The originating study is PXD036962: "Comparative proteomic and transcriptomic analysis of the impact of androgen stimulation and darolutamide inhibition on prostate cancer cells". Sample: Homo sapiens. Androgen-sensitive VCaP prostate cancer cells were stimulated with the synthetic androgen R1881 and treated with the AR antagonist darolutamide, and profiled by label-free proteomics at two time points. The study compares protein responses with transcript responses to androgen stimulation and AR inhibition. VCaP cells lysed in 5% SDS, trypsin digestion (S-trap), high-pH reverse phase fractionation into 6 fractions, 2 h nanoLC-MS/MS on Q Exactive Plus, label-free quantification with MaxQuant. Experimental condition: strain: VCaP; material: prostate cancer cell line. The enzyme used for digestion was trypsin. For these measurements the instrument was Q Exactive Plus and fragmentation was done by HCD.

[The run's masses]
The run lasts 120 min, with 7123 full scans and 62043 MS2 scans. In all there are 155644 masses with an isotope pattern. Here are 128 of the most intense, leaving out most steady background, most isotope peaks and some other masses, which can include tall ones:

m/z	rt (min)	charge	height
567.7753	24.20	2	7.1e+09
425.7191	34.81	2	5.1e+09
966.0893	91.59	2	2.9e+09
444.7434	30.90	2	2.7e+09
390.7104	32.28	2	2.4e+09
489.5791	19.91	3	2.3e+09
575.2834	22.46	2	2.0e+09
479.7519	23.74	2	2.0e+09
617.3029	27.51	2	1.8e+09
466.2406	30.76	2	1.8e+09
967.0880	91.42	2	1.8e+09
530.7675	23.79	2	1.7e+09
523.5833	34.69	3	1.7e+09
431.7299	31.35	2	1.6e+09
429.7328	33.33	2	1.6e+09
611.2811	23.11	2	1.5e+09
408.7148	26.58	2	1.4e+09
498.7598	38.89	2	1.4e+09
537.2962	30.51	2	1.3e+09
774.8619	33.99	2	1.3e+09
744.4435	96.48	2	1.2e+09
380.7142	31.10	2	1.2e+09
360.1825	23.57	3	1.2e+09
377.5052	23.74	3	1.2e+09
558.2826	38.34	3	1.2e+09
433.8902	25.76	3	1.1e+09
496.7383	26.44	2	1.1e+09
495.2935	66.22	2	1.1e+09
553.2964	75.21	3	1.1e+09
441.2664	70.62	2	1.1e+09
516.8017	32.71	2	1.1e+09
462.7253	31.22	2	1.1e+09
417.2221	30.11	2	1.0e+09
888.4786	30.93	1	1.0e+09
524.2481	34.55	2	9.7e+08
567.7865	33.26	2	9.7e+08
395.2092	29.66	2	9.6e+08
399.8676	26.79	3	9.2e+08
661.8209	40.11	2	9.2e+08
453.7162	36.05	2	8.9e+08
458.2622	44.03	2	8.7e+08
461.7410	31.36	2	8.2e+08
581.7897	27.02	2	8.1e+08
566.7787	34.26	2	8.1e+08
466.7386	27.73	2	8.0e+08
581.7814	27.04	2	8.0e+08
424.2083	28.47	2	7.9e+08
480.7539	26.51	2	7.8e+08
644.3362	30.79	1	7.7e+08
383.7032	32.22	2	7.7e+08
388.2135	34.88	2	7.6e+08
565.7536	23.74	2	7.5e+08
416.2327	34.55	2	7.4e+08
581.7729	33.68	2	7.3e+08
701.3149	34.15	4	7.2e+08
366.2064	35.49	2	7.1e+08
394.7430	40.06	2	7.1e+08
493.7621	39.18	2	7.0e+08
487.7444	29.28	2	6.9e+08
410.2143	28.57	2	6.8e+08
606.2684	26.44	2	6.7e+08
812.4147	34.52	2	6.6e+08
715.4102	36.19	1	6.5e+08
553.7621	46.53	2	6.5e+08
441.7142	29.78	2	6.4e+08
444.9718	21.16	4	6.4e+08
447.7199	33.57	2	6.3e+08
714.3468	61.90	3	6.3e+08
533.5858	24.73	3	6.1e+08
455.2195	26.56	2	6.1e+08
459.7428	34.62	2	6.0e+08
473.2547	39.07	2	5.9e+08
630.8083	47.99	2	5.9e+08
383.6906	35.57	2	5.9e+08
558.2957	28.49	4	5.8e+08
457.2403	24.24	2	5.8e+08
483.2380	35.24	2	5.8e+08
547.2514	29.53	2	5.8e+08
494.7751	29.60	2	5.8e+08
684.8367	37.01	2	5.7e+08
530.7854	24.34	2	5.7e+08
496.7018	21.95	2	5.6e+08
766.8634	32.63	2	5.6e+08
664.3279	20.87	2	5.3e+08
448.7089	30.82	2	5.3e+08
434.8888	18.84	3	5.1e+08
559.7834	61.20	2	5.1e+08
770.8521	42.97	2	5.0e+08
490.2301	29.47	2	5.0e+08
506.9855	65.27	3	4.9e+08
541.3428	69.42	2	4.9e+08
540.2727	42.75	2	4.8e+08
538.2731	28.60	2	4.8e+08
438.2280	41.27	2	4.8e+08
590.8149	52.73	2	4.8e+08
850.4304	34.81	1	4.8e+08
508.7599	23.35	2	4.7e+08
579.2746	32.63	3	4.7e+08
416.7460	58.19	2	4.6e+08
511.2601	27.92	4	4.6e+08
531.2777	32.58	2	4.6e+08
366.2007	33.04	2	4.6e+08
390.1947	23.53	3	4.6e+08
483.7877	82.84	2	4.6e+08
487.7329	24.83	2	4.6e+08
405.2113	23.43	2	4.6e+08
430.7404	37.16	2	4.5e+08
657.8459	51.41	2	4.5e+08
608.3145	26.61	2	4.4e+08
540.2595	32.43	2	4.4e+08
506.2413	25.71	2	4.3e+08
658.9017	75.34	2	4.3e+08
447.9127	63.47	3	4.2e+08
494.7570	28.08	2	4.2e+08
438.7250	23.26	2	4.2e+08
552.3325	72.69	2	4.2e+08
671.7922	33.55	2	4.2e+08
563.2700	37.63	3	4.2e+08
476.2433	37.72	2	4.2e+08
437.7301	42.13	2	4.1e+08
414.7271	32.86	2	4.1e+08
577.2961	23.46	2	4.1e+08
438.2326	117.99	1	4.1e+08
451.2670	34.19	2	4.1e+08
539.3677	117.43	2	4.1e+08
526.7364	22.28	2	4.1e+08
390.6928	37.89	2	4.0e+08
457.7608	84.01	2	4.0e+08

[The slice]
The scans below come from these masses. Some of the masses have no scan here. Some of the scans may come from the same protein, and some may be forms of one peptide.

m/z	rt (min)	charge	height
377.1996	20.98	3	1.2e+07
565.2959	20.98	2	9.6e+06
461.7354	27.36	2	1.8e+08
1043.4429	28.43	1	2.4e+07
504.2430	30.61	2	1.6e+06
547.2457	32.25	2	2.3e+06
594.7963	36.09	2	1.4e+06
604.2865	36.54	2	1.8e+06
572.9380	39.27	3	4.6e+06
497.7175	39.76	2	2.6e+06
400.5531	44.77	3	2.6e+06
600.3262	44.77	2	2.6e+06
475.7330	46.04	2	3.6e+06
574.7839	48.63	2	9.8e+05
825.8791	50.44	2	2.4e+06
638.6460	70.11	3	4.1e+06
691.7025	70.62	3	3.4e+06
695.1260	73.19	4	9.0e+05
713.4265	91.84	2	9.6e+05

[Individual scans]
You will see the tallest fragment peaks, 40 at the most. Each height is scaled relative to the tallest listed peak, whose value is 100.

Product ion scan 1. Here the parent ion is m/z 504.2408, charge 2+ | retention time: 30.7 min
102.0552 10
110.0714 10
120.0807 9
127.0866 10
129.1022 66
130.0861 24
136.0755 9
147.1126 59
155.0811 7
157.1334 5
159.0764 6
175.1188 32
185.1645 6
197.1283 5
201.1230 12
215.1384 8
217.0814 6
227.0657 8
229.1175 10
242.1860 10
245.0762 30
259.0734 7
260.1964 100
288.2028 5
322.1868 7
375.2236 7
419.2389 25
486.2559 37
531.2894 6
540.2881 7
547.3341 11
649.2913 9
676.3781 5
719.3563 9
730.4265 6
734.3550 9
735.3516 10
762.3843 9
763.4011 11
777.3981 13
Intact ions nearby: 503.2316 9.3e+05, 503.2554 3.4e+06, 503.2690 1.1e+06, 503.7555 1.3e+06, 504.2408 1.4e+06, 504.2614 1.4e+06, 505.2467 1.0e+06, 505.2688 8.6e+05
Peptide call: [Formyl]-TDSEKPFR
Certainty: 85%
Next best: none found
Protein: Thyroid hormone receptor-associated protein 3 (THRAP3, Q9Y2W1)
Peak annotations: {"a1": 102.0552, "F immonium": 120.0807, "y1": 175.1188, "a2": 217.0814, "b2-H2O": 227.0657, "b2": 245.0762, "y2": 322.1868, "y3": 419.2389, "y4": 547.3341, "y5": 676.3781, "y6": 763.4011}

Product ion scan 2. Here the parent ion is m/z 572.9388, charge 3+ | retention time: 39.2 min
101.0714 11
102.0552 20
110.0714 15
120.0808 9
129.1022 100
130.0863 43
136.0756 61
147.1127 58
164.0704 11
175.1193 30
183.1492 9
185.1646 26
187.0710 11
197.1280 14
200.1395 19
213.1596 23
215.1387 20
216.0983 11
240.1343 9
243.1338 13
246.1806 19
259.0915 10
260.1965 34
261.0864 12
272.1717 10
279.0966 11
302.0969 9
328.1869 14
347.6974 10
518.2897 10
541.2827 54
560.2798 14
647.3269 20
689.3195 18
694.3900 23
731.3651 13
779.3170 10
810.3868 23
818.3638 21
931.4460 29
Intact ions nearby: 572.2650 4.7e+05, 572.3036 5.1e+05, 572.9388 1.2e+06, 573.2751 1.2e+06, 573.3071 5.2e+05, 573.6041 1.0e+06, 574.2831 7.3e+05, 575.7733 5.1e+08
Peptide call: [Formyl]-YSQKEDKYEEEIK
Certainty: 80%
Next best: YS[Formyl]QKEDKYEEEIK (5%)
Protein: Tropomyosin alpha-3 chain (TPM3, P06753)
Peak annotations for the leading candidate: {"Q immonium": 101.0714, "E immonium": 102.0552, "y1-H2O": 129.1022, "y1-NH3": 130.0863, "Y immonium": 136.0756, "y1": 147.1127, "a1": 164.0704, "y2": 260.1965, "b2-H2O": 261.0864, "b2": 279.0966, "y5": 647.3269, "b6": 779.3170, "y6": 810.3868}

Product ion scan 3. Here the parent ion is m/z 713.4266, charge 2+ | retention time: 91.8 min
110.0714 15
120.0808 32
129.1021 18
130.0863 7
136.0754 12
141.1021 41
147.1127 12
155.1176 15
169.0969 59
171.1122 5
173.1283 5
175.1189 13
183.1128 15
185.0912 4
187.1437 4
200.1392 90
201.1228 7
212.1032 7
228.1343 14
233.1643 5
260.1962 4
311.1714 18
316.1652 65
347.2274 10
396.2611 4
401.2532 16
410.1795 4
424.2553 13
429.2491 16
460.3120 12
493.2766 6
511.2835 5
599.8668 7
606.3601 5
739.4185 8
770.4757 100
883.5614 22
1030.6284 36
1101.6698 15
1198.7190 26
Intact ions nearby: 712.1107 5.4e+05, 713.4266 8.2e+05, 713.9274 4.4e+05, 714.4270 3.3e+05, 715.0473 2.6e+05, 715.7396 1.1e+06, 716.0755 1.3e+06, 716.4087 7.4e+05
Peptide call: NIPAFLPNVLSLK
Certainty: 99%
Next best: none found
Protein: Lysine-specific demethylase 5A (KDM5A, P29375)
Peak annotations: {"F immonium": 120.0808, "y1-H2O": 129.1021, "y1-NH3": 130.0863, "internal PA-CO": 141.1021, "y1": 147.1127, "internal PA": 169.0969, "internal LS-CO": 173.1283, "internal LS-H2O": 183.1128, "a2": 200.1392, "internal LS": 201.1228, "internal PN": 212.1032, "b2": 228.1343, "y2": 260.1962, "internal PNV": 311.1714, "internal PAF": 316.1652, "y3": 347.2274, "internal LPNV": 424.2553, "internal IPAF": 429.2491, "y4": 460.3120, "internal PNVLS": 511.2835, "y11++": 599.8668, "y7": 770.4757, "y8": 883.5614, "y9": 1030.6284, "y10": 1101.6698, "y11": 1198.7190}

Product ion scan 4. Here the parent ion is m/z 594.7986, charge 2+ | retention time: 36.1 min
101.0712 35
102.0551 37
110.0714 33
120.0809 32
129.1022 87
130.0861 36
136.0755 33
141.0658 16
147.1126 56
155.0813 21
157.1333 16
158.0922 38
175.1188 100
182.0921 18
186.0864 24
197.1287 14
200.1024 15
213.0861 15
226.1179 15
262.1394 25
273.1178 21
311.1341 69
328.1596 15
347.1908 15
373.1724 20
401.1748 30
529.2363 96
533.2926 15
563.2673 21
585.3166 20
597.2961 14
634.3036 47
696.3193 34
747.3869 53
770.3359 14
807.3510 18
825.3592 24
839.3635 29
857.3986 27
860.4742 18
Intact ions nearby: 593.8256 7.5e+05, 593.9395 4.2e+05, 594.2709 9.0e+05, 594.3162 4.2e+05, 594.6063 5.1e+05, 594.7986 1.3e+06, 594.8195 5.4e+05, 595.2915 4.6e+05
Peptide call: NAGGGGLEN[Deamidated]ALSK
Certainty: 45%
Next best: none found
Protein: Immunity-related GTPase family Q protein (IRGQ, Q8WZA9), if the peptide is right
Peak annotations: {"E immonium": 102.0551, "y1-H2O": 129.1022, "y1-NH3": 130.0861, "y1": 147.1126, "a2": 158.0922, "b2": 186.0864, "y5": 533.2926}

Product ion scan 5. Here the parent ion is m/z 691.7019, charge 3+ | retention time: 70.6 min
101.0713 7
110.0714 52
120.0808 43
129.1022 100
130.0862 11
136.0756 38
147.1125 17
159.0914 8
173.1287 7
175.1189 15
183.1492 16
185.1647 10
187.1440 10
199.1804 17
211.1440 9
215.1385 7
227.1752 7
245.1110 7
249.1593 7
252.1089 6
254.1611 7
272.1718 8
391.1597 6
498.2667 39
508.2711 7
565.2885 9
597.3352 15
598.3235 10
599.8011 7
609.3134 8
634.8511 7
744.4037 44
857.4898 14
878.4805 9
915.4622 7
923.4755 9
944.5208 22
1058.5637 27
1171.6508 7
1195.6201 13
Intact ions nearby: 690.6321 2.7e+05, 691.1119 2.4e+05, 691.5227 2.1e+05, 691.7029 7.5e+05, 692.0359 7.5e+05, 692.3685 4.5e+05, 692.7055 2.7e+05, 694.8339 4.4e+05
Peptide call: KVFENFLHNSIFVPRPE
Certainty: 99%
Next best: none found
Protein: Insulin-like growth factor 1 receptor (IGF1R, P08069)
Peak annotations: {"H immonium": 110.0714, "F immonium": 120.0808, "b2-NH3": 211.1440, "y2": 245.1110, "internal HN": 252.1089, "internal PR": 254.1611, "internal FEN": 391.1597, "y4": 498.2667, "b8++": 508.2711, "b9++": 565.2885, "y5": 597.3352, "b10-H2O++": 599.8011, "y6": 744.4037, "y7": 857.4898, "b7": 878.4805, "y15++": 923.4755, "y8": 944.5208, "y9": 1058.5637, "y10": 1195.6201}

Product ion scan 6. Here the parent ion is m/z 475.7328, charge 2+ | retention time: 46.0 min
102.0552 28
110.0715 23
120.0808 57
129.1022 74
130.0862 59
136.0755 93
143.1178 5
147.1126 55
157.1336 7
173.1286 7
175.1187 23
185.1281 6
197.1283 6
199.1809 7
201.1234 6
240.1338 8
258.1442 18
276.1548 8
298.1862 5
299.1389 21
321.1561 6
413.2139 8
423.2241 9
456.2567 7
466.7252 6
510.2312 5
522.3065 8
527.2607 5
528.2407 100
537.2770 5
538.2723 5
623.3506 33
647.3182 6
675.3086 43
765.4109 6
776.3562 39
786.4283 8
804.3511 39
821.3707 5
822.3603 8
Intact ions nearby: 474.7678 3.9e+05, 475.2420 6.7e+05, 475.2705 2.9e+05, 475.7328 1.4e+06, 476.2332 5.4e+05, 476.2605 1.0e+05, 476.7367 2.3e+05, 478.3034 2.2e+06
Peptide call: [Formyl]-LRDDFEK
Certainty: 85%
Next best: none found
Protein: Thyroid hormone receptor-associated protein 3 (THRAP3, Q9Y2W1)
Peak annotations: {"E immonium": 102.0552, "F immonium": 120.0808, "y1-H2O": 129.1022, "y1-NH3": 130.0862, "y1": 147.1126, "y2-H2O": 258.1442, "y2": 276.1548, "b2": 298.1862, "b3": 413.2139, "y3": 423.2241, "prec-H2O++": 466.7252, "b4-H2O": 510.2312, "b4": 528.2407, "a5": 647.3182, "b5": 675.3086, "a6": 776.3562, "b6": 804.3511}

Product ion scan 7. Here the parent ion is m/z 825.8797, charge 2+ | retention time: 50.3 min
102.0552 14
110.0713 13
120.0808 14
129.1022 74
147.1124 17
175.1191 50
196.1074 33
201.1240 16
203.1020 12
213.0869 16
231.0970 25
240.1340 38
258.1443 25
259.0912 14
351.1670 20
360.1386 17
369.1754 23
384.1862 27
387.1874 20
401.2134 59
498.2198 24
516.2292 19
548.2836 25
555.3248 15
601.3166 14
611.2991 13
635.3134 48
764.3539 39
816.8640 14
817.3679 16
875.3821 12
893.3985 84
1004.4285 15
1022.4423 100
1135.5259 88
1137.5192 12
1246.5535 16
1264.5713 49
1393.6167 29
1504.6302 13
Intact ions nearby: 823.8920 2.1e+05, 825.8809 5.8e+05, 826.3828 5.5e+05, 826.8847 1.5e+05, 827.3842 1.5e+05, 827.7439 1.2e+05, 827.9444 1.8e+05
Peptide call: [Formyl]-KTEELEEESFPER
Certainty: 60%
Next best: K[Formyl]TEELEEESFPER (30%)
Protein: Thyroid hormone receptor-associated protein 3 (THRAP3, Q9Y2W1)
Peak annotations for the leading candidate: {"E immonium": 102.0552, "F immonium": 120.0808, "a1": 129.1022, "y1": 175.1191, "internal TE-CO": 203.1020, "internal TE-H2O": 213.0869, "internal TE": 231.0970, "b2-H2O": 240.1340, "b2": 258.1443, "internal EE": 259.0912, "internal TEE": 360.1386, "b3-H2O": 369.1754, "y3-NH3": 384.1862, "b3": 387.1874, "y3": 401.2134, "b4-H2O": 498.2198, "b4": 516.2292, "y4": 548.2836, "b5-H2O": 611.2991, "y5": 635.3134, "y6": 764.3539, "prec-H2O++": 816.8640, "prec-NH3++": 817.3679, "y7-H2O": 875.3821, "y7": 893.3985, "y8-H2O": 1004.4285, "y8": 1022.4423, "y9": 1135.5259, "y10-H2O": 1246.5535, "y10": 1264.5713, "y11": 1393.6167}

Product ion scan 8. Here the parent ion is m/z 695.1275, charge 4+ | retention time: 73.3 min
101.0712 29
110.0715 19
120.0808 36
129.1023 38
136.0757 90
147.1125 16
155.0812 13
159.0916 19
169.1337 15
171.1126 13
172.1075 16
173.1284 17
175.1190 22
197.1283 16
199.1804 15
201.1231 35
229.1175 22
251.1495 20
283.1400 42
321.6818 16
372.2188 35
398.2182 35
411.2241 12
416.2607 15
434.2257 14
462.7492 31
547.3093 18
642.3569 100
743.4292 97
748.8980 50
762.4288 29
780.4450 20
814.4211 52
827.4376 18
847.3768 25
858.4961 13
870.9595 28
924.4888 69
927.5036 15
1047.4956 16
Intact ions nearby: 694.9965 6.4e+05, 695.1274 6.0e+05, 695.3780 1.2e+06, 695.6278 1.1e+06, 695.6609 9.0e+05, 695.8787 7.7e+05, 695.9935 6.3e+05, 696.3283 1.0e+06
Peptide call: KVQQELSRPGMLEMLLPGQPEAVAR
Certainty: 90%
Next best: none found
Protein: Glutathione synthetase (GSS, P48637)
Peak annotations: {"Q immonium": 101.0712, "y1": 175.1190, "internal PGQ": 283.1400, "y6++": 321.6818, "b7-H2O++": 398.2182, "y4": 416.2607, "y9++": 462.7492, "y6": 642.3569, "b13++": 748.8980, "b14++": 814.4211, "y8": 827.4376, "b15++": 870.9595, "y9": 924.4888, "b16++": 927.5036}

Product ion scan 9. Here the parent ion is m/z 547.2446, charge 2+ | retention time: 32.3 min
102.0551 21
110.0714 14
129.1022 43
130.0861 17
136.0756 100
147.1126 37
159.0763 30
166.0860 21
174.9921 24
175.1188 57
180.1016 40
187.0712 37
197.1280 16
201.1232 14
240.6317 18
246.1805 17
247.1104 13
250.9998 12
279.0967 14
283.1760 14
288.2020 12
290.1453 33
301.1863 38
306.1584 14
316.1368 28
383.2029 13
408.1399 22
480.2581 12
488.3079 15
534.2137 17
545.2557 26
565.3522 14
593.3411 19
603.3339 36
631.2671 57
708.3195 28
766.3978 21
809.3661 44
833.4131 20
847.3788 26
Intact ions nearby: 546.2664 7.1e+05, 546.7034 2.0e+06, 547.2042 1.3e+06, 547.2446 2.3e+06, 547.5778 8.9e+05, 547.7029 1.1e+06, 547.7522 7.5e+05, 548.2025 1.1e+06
Peptide call: VM[Oxidation]LEDAEDR
Certainty: 90%
Next best: none found
Protein: Lysine-specific demethylase 5A (KDM5A, P29375)
Peak annotations: {"E immonium": 102.0551, "y1": 175.1188, "b2": 247.1104, "y2": 290.1453, "y7": 847.3788}

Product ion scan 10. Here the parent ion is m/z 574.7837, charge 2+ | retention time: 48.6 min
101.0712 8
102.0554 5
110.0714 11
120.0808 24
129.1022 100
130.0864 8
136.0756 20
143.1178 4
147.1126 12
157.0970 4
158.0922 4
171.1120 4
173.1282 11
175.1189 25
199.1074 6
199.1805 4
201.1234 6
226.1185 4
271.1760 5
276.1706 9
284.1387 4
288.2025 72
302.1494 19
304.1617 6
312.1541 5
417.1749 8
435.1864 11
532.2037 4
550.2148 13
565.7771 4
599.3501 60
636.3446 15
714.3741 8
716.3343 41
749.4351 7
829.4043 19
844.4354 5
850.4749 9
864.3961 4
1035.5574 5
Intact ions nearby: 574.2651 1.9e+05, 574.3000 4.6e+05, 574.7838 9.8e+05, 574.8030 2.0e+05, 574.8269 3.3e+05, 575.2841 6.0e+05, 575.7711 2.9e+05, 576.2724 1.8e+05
Peptide call: [Formyl]-YKDDPVDLR
Certainty: 90%
Next best: none found
Protein: Thyroid hormone receptor-associated protein 3 (THRAP3, Q9Y2W1)
Peak annotations: {"Y immonium": 136.0756, "y1-NH3": 158.0922, "y1": 175.1189, "y2-NH3": 271.1760, "y2": 288.2025, "b2-H2O": 302.1494, "internal DPV": 312.1541, "b3-H2O": 417.1749, "b3": 435.1864, "b4-H2O": 532.2037, "b4": 550.2148, "prec-H2O++": 565.7771, "y5": 599.3501, "y6": 714.3741, "y7": 829.4043}

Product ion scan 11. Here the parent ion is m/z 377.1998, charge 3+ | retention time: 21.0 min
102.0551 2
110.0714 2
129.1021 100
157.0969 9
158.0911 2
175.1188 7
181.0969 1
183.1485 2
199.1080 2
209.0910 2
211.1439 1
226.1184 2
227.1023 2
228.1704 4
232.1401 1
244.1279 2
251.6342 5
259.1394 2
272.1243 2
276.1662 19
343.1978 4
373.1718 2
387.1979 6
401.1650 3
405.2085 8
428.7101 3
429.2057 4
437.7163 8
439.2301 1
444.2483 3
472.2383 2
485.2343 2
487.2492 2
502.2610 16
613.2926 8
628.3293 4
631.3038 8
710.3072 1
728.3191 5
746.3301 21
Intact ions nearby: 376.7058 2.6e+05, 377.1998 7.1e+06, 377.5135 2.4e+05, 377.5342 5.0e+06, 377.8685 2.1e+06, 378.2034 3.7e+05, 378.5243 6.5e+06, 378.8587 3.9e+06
Peptide call: GVVKDEPETR
Certainty: 99%
Next best: none found
Protein: Insulin-like growth factor 1 receptor (IGF1R, P08069)
Peak annotations: {"E immonium": 102.0551, "a2": 129.1021, "b2": 157.0969, "y1-NH3": 158.0911, "y1": 175.1188, "internal EP-CO": 199.1080, "internal EP-H2O": 209.0910, "internal EP": 227.1023, "a3": 228.1704, "internal KD": 244.1279, "y4++": 251.6342, "y2-NH3": 259.1394, "y2": 276.1662, "internal VKD": 343.1978, "internal KDE": 373.1718, "y3-H2O": 387.1979, "y3": 405.2085, "y7-H2O++": 428.7101, "y7-NH3++": 429.2057, "y7++": 437.7163, "internal VKDE": 472.2383, "y4-NH3": 485.2343, "y8++": 487.2492, "y4": 502.2610, "y5-H2O": 613.2926, "b6": 628.3293, "y5": 631.3038, "y6-H2O": 728.3191, "y6": 746.3301}

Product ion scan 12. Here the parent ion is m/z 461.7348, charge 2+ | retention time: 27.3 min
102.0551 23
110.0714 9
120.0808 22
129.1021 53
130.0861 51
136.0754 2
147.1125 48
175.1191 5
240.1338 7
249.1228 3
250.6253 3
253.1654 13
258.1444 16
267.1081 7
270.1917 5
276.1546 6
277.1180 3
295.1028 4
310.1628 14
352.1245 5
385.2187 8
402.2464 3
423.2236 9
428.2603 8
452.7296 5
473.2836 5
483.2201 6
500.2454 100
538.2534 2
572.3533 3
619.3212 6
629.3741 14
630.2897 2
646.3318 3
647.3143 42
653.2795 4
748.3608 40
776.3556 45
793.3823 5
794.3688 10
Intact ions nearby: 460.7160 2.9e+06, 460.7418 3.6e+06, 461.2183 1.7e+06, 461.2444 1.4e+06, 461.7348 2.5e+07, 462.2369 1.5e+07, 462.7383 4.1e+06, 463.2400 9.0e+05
Compared with scan 6, this peptide measures about 28.00 Da lighter. Recurring here: scan 6's y1, y2 and y3. Moved by the same mass: scan 6's b2 to 270.1917, b3 to 385.2187, b4 to 500.2454, b5 to 647.3143, b6 to 776.3556.
Peptide call: LRDDFEK
Certainty: 99%
Next best: none found
Protein: Thyroid hormone receptor-associated protein 3 (THRAP3, Q9Y2W1)
Peak annotations: {"E immonium": 102.0551, "F immonium": 120.0808, "y1-H2O": 129.1021, "y1-NH3": 130.0861, "y1": 147.1125, "internal FE-CO": 249.1228, "b4++": 250.6253, "b2-NH3": 253.1654, "y2-H2O": 258.1444, "b2": 270.1917, "y2": 276.1546, "internal FE": 277.1180, "b3": 385.2187, "y3": 423.2236, "prec-H2O++": 452.7296, "b4-NH3": 483.2201, "b4": 500.2454, "y4": 538.2534, "a5": 619.3212, "b5-NH3": 630.2897, "b5": 647.3143, "y5": 653.2795, "a6": 748.3608, "b6": 776.3556}

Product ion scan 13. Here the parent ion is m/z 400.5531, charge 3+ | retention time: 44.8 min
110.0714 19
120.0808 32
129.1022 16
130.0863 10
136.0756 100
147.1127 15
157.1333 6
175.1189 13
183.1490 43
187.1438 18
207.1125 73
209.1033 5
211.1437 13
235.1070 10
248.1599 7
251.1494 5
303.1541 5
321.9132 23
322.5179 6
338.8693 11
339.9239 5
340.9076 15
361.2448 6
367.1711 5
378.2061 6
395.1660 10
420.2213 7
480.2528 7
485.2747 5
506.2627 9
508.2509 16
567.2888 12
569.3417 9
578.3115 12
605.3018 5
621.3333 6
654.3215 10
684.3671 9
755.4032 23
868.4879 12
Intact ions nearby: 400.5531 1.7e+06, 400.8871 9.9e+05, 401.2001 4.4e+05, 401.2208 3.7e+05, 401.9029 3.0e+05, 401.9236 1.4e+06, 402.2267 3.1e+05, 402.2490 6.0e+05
Peptide call: AYPLADAHLTK
Certainty: 99%
Next best: none found
Protein: NHP2-like protein 1 (SNU13, P55769)
Peak annotations: {"H immonium": 110.0714, "y1-H2O": 129.1022, "y1-NH3": 130.0863, "Y immonium": 136.0756, "y1": 147.1127, "internal PL-CO": 183.1490, "a2": 207.1125, "internal AH": 209.1033, "internal PL": 211.1437, "b2": 235.1070, "y2": 248.1599, "internal HL": 251.1494, "y9+++": 322.5179, "y3": 361.2448, "y7++": 378.2061, "internal ADAH": 395.1660, "y5": 569.3417, "internal PLADAH": 605.3018, "y6": 684.3671, "y7": 755.4032, "y8": 868.4879}

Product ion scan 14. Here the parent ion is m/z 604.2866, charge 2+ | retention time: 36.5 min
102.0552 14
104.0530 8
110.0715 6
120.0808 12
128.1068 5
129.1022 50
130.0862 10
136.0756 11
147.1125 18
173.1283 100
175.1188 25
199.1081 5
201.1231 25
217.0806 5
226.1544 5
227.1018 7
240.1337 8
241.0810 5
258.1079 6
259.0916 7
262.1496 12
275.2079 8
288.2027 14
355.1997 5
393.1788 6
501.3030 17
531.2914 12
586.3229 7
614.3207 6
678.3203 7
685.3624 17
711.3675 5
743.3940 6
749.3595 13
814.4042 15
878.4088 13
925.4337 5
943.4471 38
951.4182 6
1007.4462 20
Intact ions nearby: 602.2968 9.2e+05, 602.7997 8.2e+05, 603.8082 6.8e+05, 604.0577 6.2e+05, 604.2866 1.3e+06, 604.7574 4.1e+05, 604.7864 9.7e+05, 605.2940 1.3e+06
Peptide call: SIEEAM[Oxidation]NEIR
Certainty: 99%
Next best: none found
Protein: Sperm-associated antigen 7 (SPAG7, O75391)
Peak annotations: {"E immonium": 102.0552, "M immonium": 104.0530, "a2": 173.1283, "y1": 175.1188, "b2": 201.1231, "internal EE-H2O": 241.0810, "internal EE": 259.0916, "y2": 288.2027, "y4": 531.2914, "y5-CH4SO": 614.3207, "y5": 678.3203, "y6-CH4SO": 685.3624, "y6": 749.3595, "y7-CH4SO": 814.4042, "y7": 878.4088, "y8-CH4SO": 943.4471, "y8": 1007.4462}

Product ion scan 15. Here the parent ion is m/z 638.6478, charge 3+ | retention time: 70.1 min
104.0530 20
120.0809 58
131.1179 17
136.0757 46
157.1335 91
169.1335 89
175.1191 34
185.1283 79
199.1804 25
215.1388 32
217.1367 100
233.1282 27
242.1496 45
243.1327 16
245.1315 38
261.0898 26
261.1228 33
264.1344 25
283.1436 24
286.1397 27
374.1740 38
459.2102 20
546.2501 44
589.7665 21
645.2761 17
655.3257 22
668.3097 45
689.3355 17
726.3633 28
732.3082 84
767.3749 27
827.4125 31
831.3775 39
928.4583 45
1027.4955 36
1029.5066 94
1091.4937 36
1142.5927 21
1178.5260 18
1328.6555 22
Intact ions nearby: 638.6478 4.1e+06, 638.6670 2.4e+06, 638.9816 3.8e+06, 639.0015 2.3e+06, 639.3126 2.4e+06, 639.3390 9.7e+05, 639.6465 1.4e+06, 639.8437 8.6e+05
Peptide call: ALIQYFSPYVSADM[Oxidation]HR
Certainty: 99%
Next best: none found
Protein: COP9 signalosome complex subunit 1 (GPS1, Q13098)
Peak annotations: {"M immonium": 104.0530, "F immonium": 120.0809, "Y immonium": 136.0757, "a2": 157.1335, "y1": 175.1191, "b2": 185.1283, "y3": 459.2102, "y9++": 546.2501, "y10++": 589.7665, "y5": 645.2761, "y6-CH4SO": 668.3097, "y6": 732.3082, "y7-CH4SO": 767.3749, "y7": 831.3775, "y9-CH4SO": 1027.4955, "y9": 1091.4937, "y10": 1178.5260}
Likely co-fragmented peptide: IMEIVDAITTTAQSHQR [z=3] - b2 245.1315, b3 374.1740, y5 655.3257, y6 726.3633, y7 827.4125, y8 928.4583, y9 1029.5066, y10 1142.5927, y12 1328.6555

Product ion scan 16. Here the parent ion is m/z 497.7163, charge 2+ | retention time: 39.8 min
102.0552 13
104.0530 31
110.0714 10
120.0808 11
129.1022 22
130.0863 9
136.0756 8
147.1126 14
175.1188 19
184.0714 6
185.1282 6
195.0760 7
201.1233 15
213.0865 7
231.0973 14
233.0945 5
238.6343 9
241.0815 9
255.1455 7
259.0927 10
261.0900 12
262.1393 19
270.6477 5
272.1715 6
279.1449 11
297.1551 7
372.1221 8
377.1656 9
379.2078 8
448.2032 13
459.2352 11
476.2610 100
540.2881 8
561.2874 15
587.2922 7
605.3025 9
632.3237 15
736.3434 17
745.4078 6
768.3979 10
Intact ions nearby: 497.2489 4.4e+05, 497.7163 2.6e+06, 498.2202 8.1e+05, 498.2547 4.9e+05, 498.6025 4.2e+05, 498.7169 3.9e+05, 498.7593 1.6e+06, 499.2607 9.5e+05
Peptide call: EEMEPGFR
Certainty: 90%
Next best: none found
Protein: Insulin-like growth factor 1 receptor (IGF1R, P08069)
Peak annotations: {"a1": 102.0552, "M immonium": 104.0530, "F immonium": 120.0808, "y1": 175.1188, "a2": 231.0973, "internal EM-CO": 233.0945, "y4++": 238.6343, "b2-H2O": 241.0815, "b2": 259.0927, "internal EM": 261.0900, "b3-H2O": 372.1221, "y3": 379.2078, "y4-NH3": 459.2352, "y4": 476.2610, "y5-H2O": 587.2922, "y5": 605.3025, "y6": 736.3434}

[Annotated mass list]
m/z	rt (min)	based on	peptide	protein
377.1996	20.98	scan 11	GVVKDEPETR	IGF1R
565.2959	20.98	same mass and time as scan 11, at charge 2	GVVKDEPETR	IGF1R
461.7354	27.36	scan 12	LRDDFEK	THRAP3
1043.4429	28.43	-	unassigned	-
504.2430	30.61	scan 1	[Formyl]-TDSEKPFR	THRAP3
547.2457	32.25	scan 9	VM[Oxidation]LEDAEDR	KDM5A
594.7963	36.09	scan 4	NAGGGGLEN[Deamidated]ALSK (only a guess)	IRGQ, if the peptide is right
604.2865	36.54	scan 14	SIEEAM[Oxidation]NEIR	SPAG7
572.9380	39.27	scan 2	[Formyl]-YSQKEDKYEEEIK (site uncertain)	TPM3
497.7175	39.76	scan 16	EEMEPGFR	IGF1R
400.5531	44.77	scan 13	AYPLADAHLTK	SNU13
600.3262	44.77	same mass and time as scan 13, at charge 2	AYPLADAHLTK	SNU13
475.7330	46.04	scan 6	[Formyl]-LRDDFEK	THRAP3
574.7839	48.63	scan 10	[Formyl]-YKDDPVDLR	THRAP3
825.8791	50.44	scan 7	[Formyl]-KTEELEEESFPER (site uncertain)	THRAP3
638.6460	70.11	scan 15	ALIQYFSPYVSADM[Oxidation]HR	GPS1
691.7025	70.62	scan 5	KVFENFLHNSIFVPRPE	IGF1R
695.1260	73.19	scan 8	KVQQELSRPGMLEMLLPGQPEAVAR	GSS
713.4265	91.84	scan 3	NIPAFLPNVLSLK	KDM5A

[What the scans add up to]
- Scans 1, 6, 7, 10 and 12: 4 peptides of Thyroid hormone receptor-associated protein 3 (THRAP3, Q9Y2W1). These scans cover residues 397-404, 414-420, 486-498 and 710-718 of its 955 residues.
- Scans 3 and 9: 2 peptides of Lysine-specific demethylase 5A (KDM5A, P29375). These scans cover residues 765-773 and 983-995 of its 1690 residues.
- Scans 5, 11 and 16: 3 peptides of Insulin-like growth factor 1 receptor (IGF1R, P08069). These scans cover residues 720-736, 1020-1029 and 1268-1275 of its 1367 residues.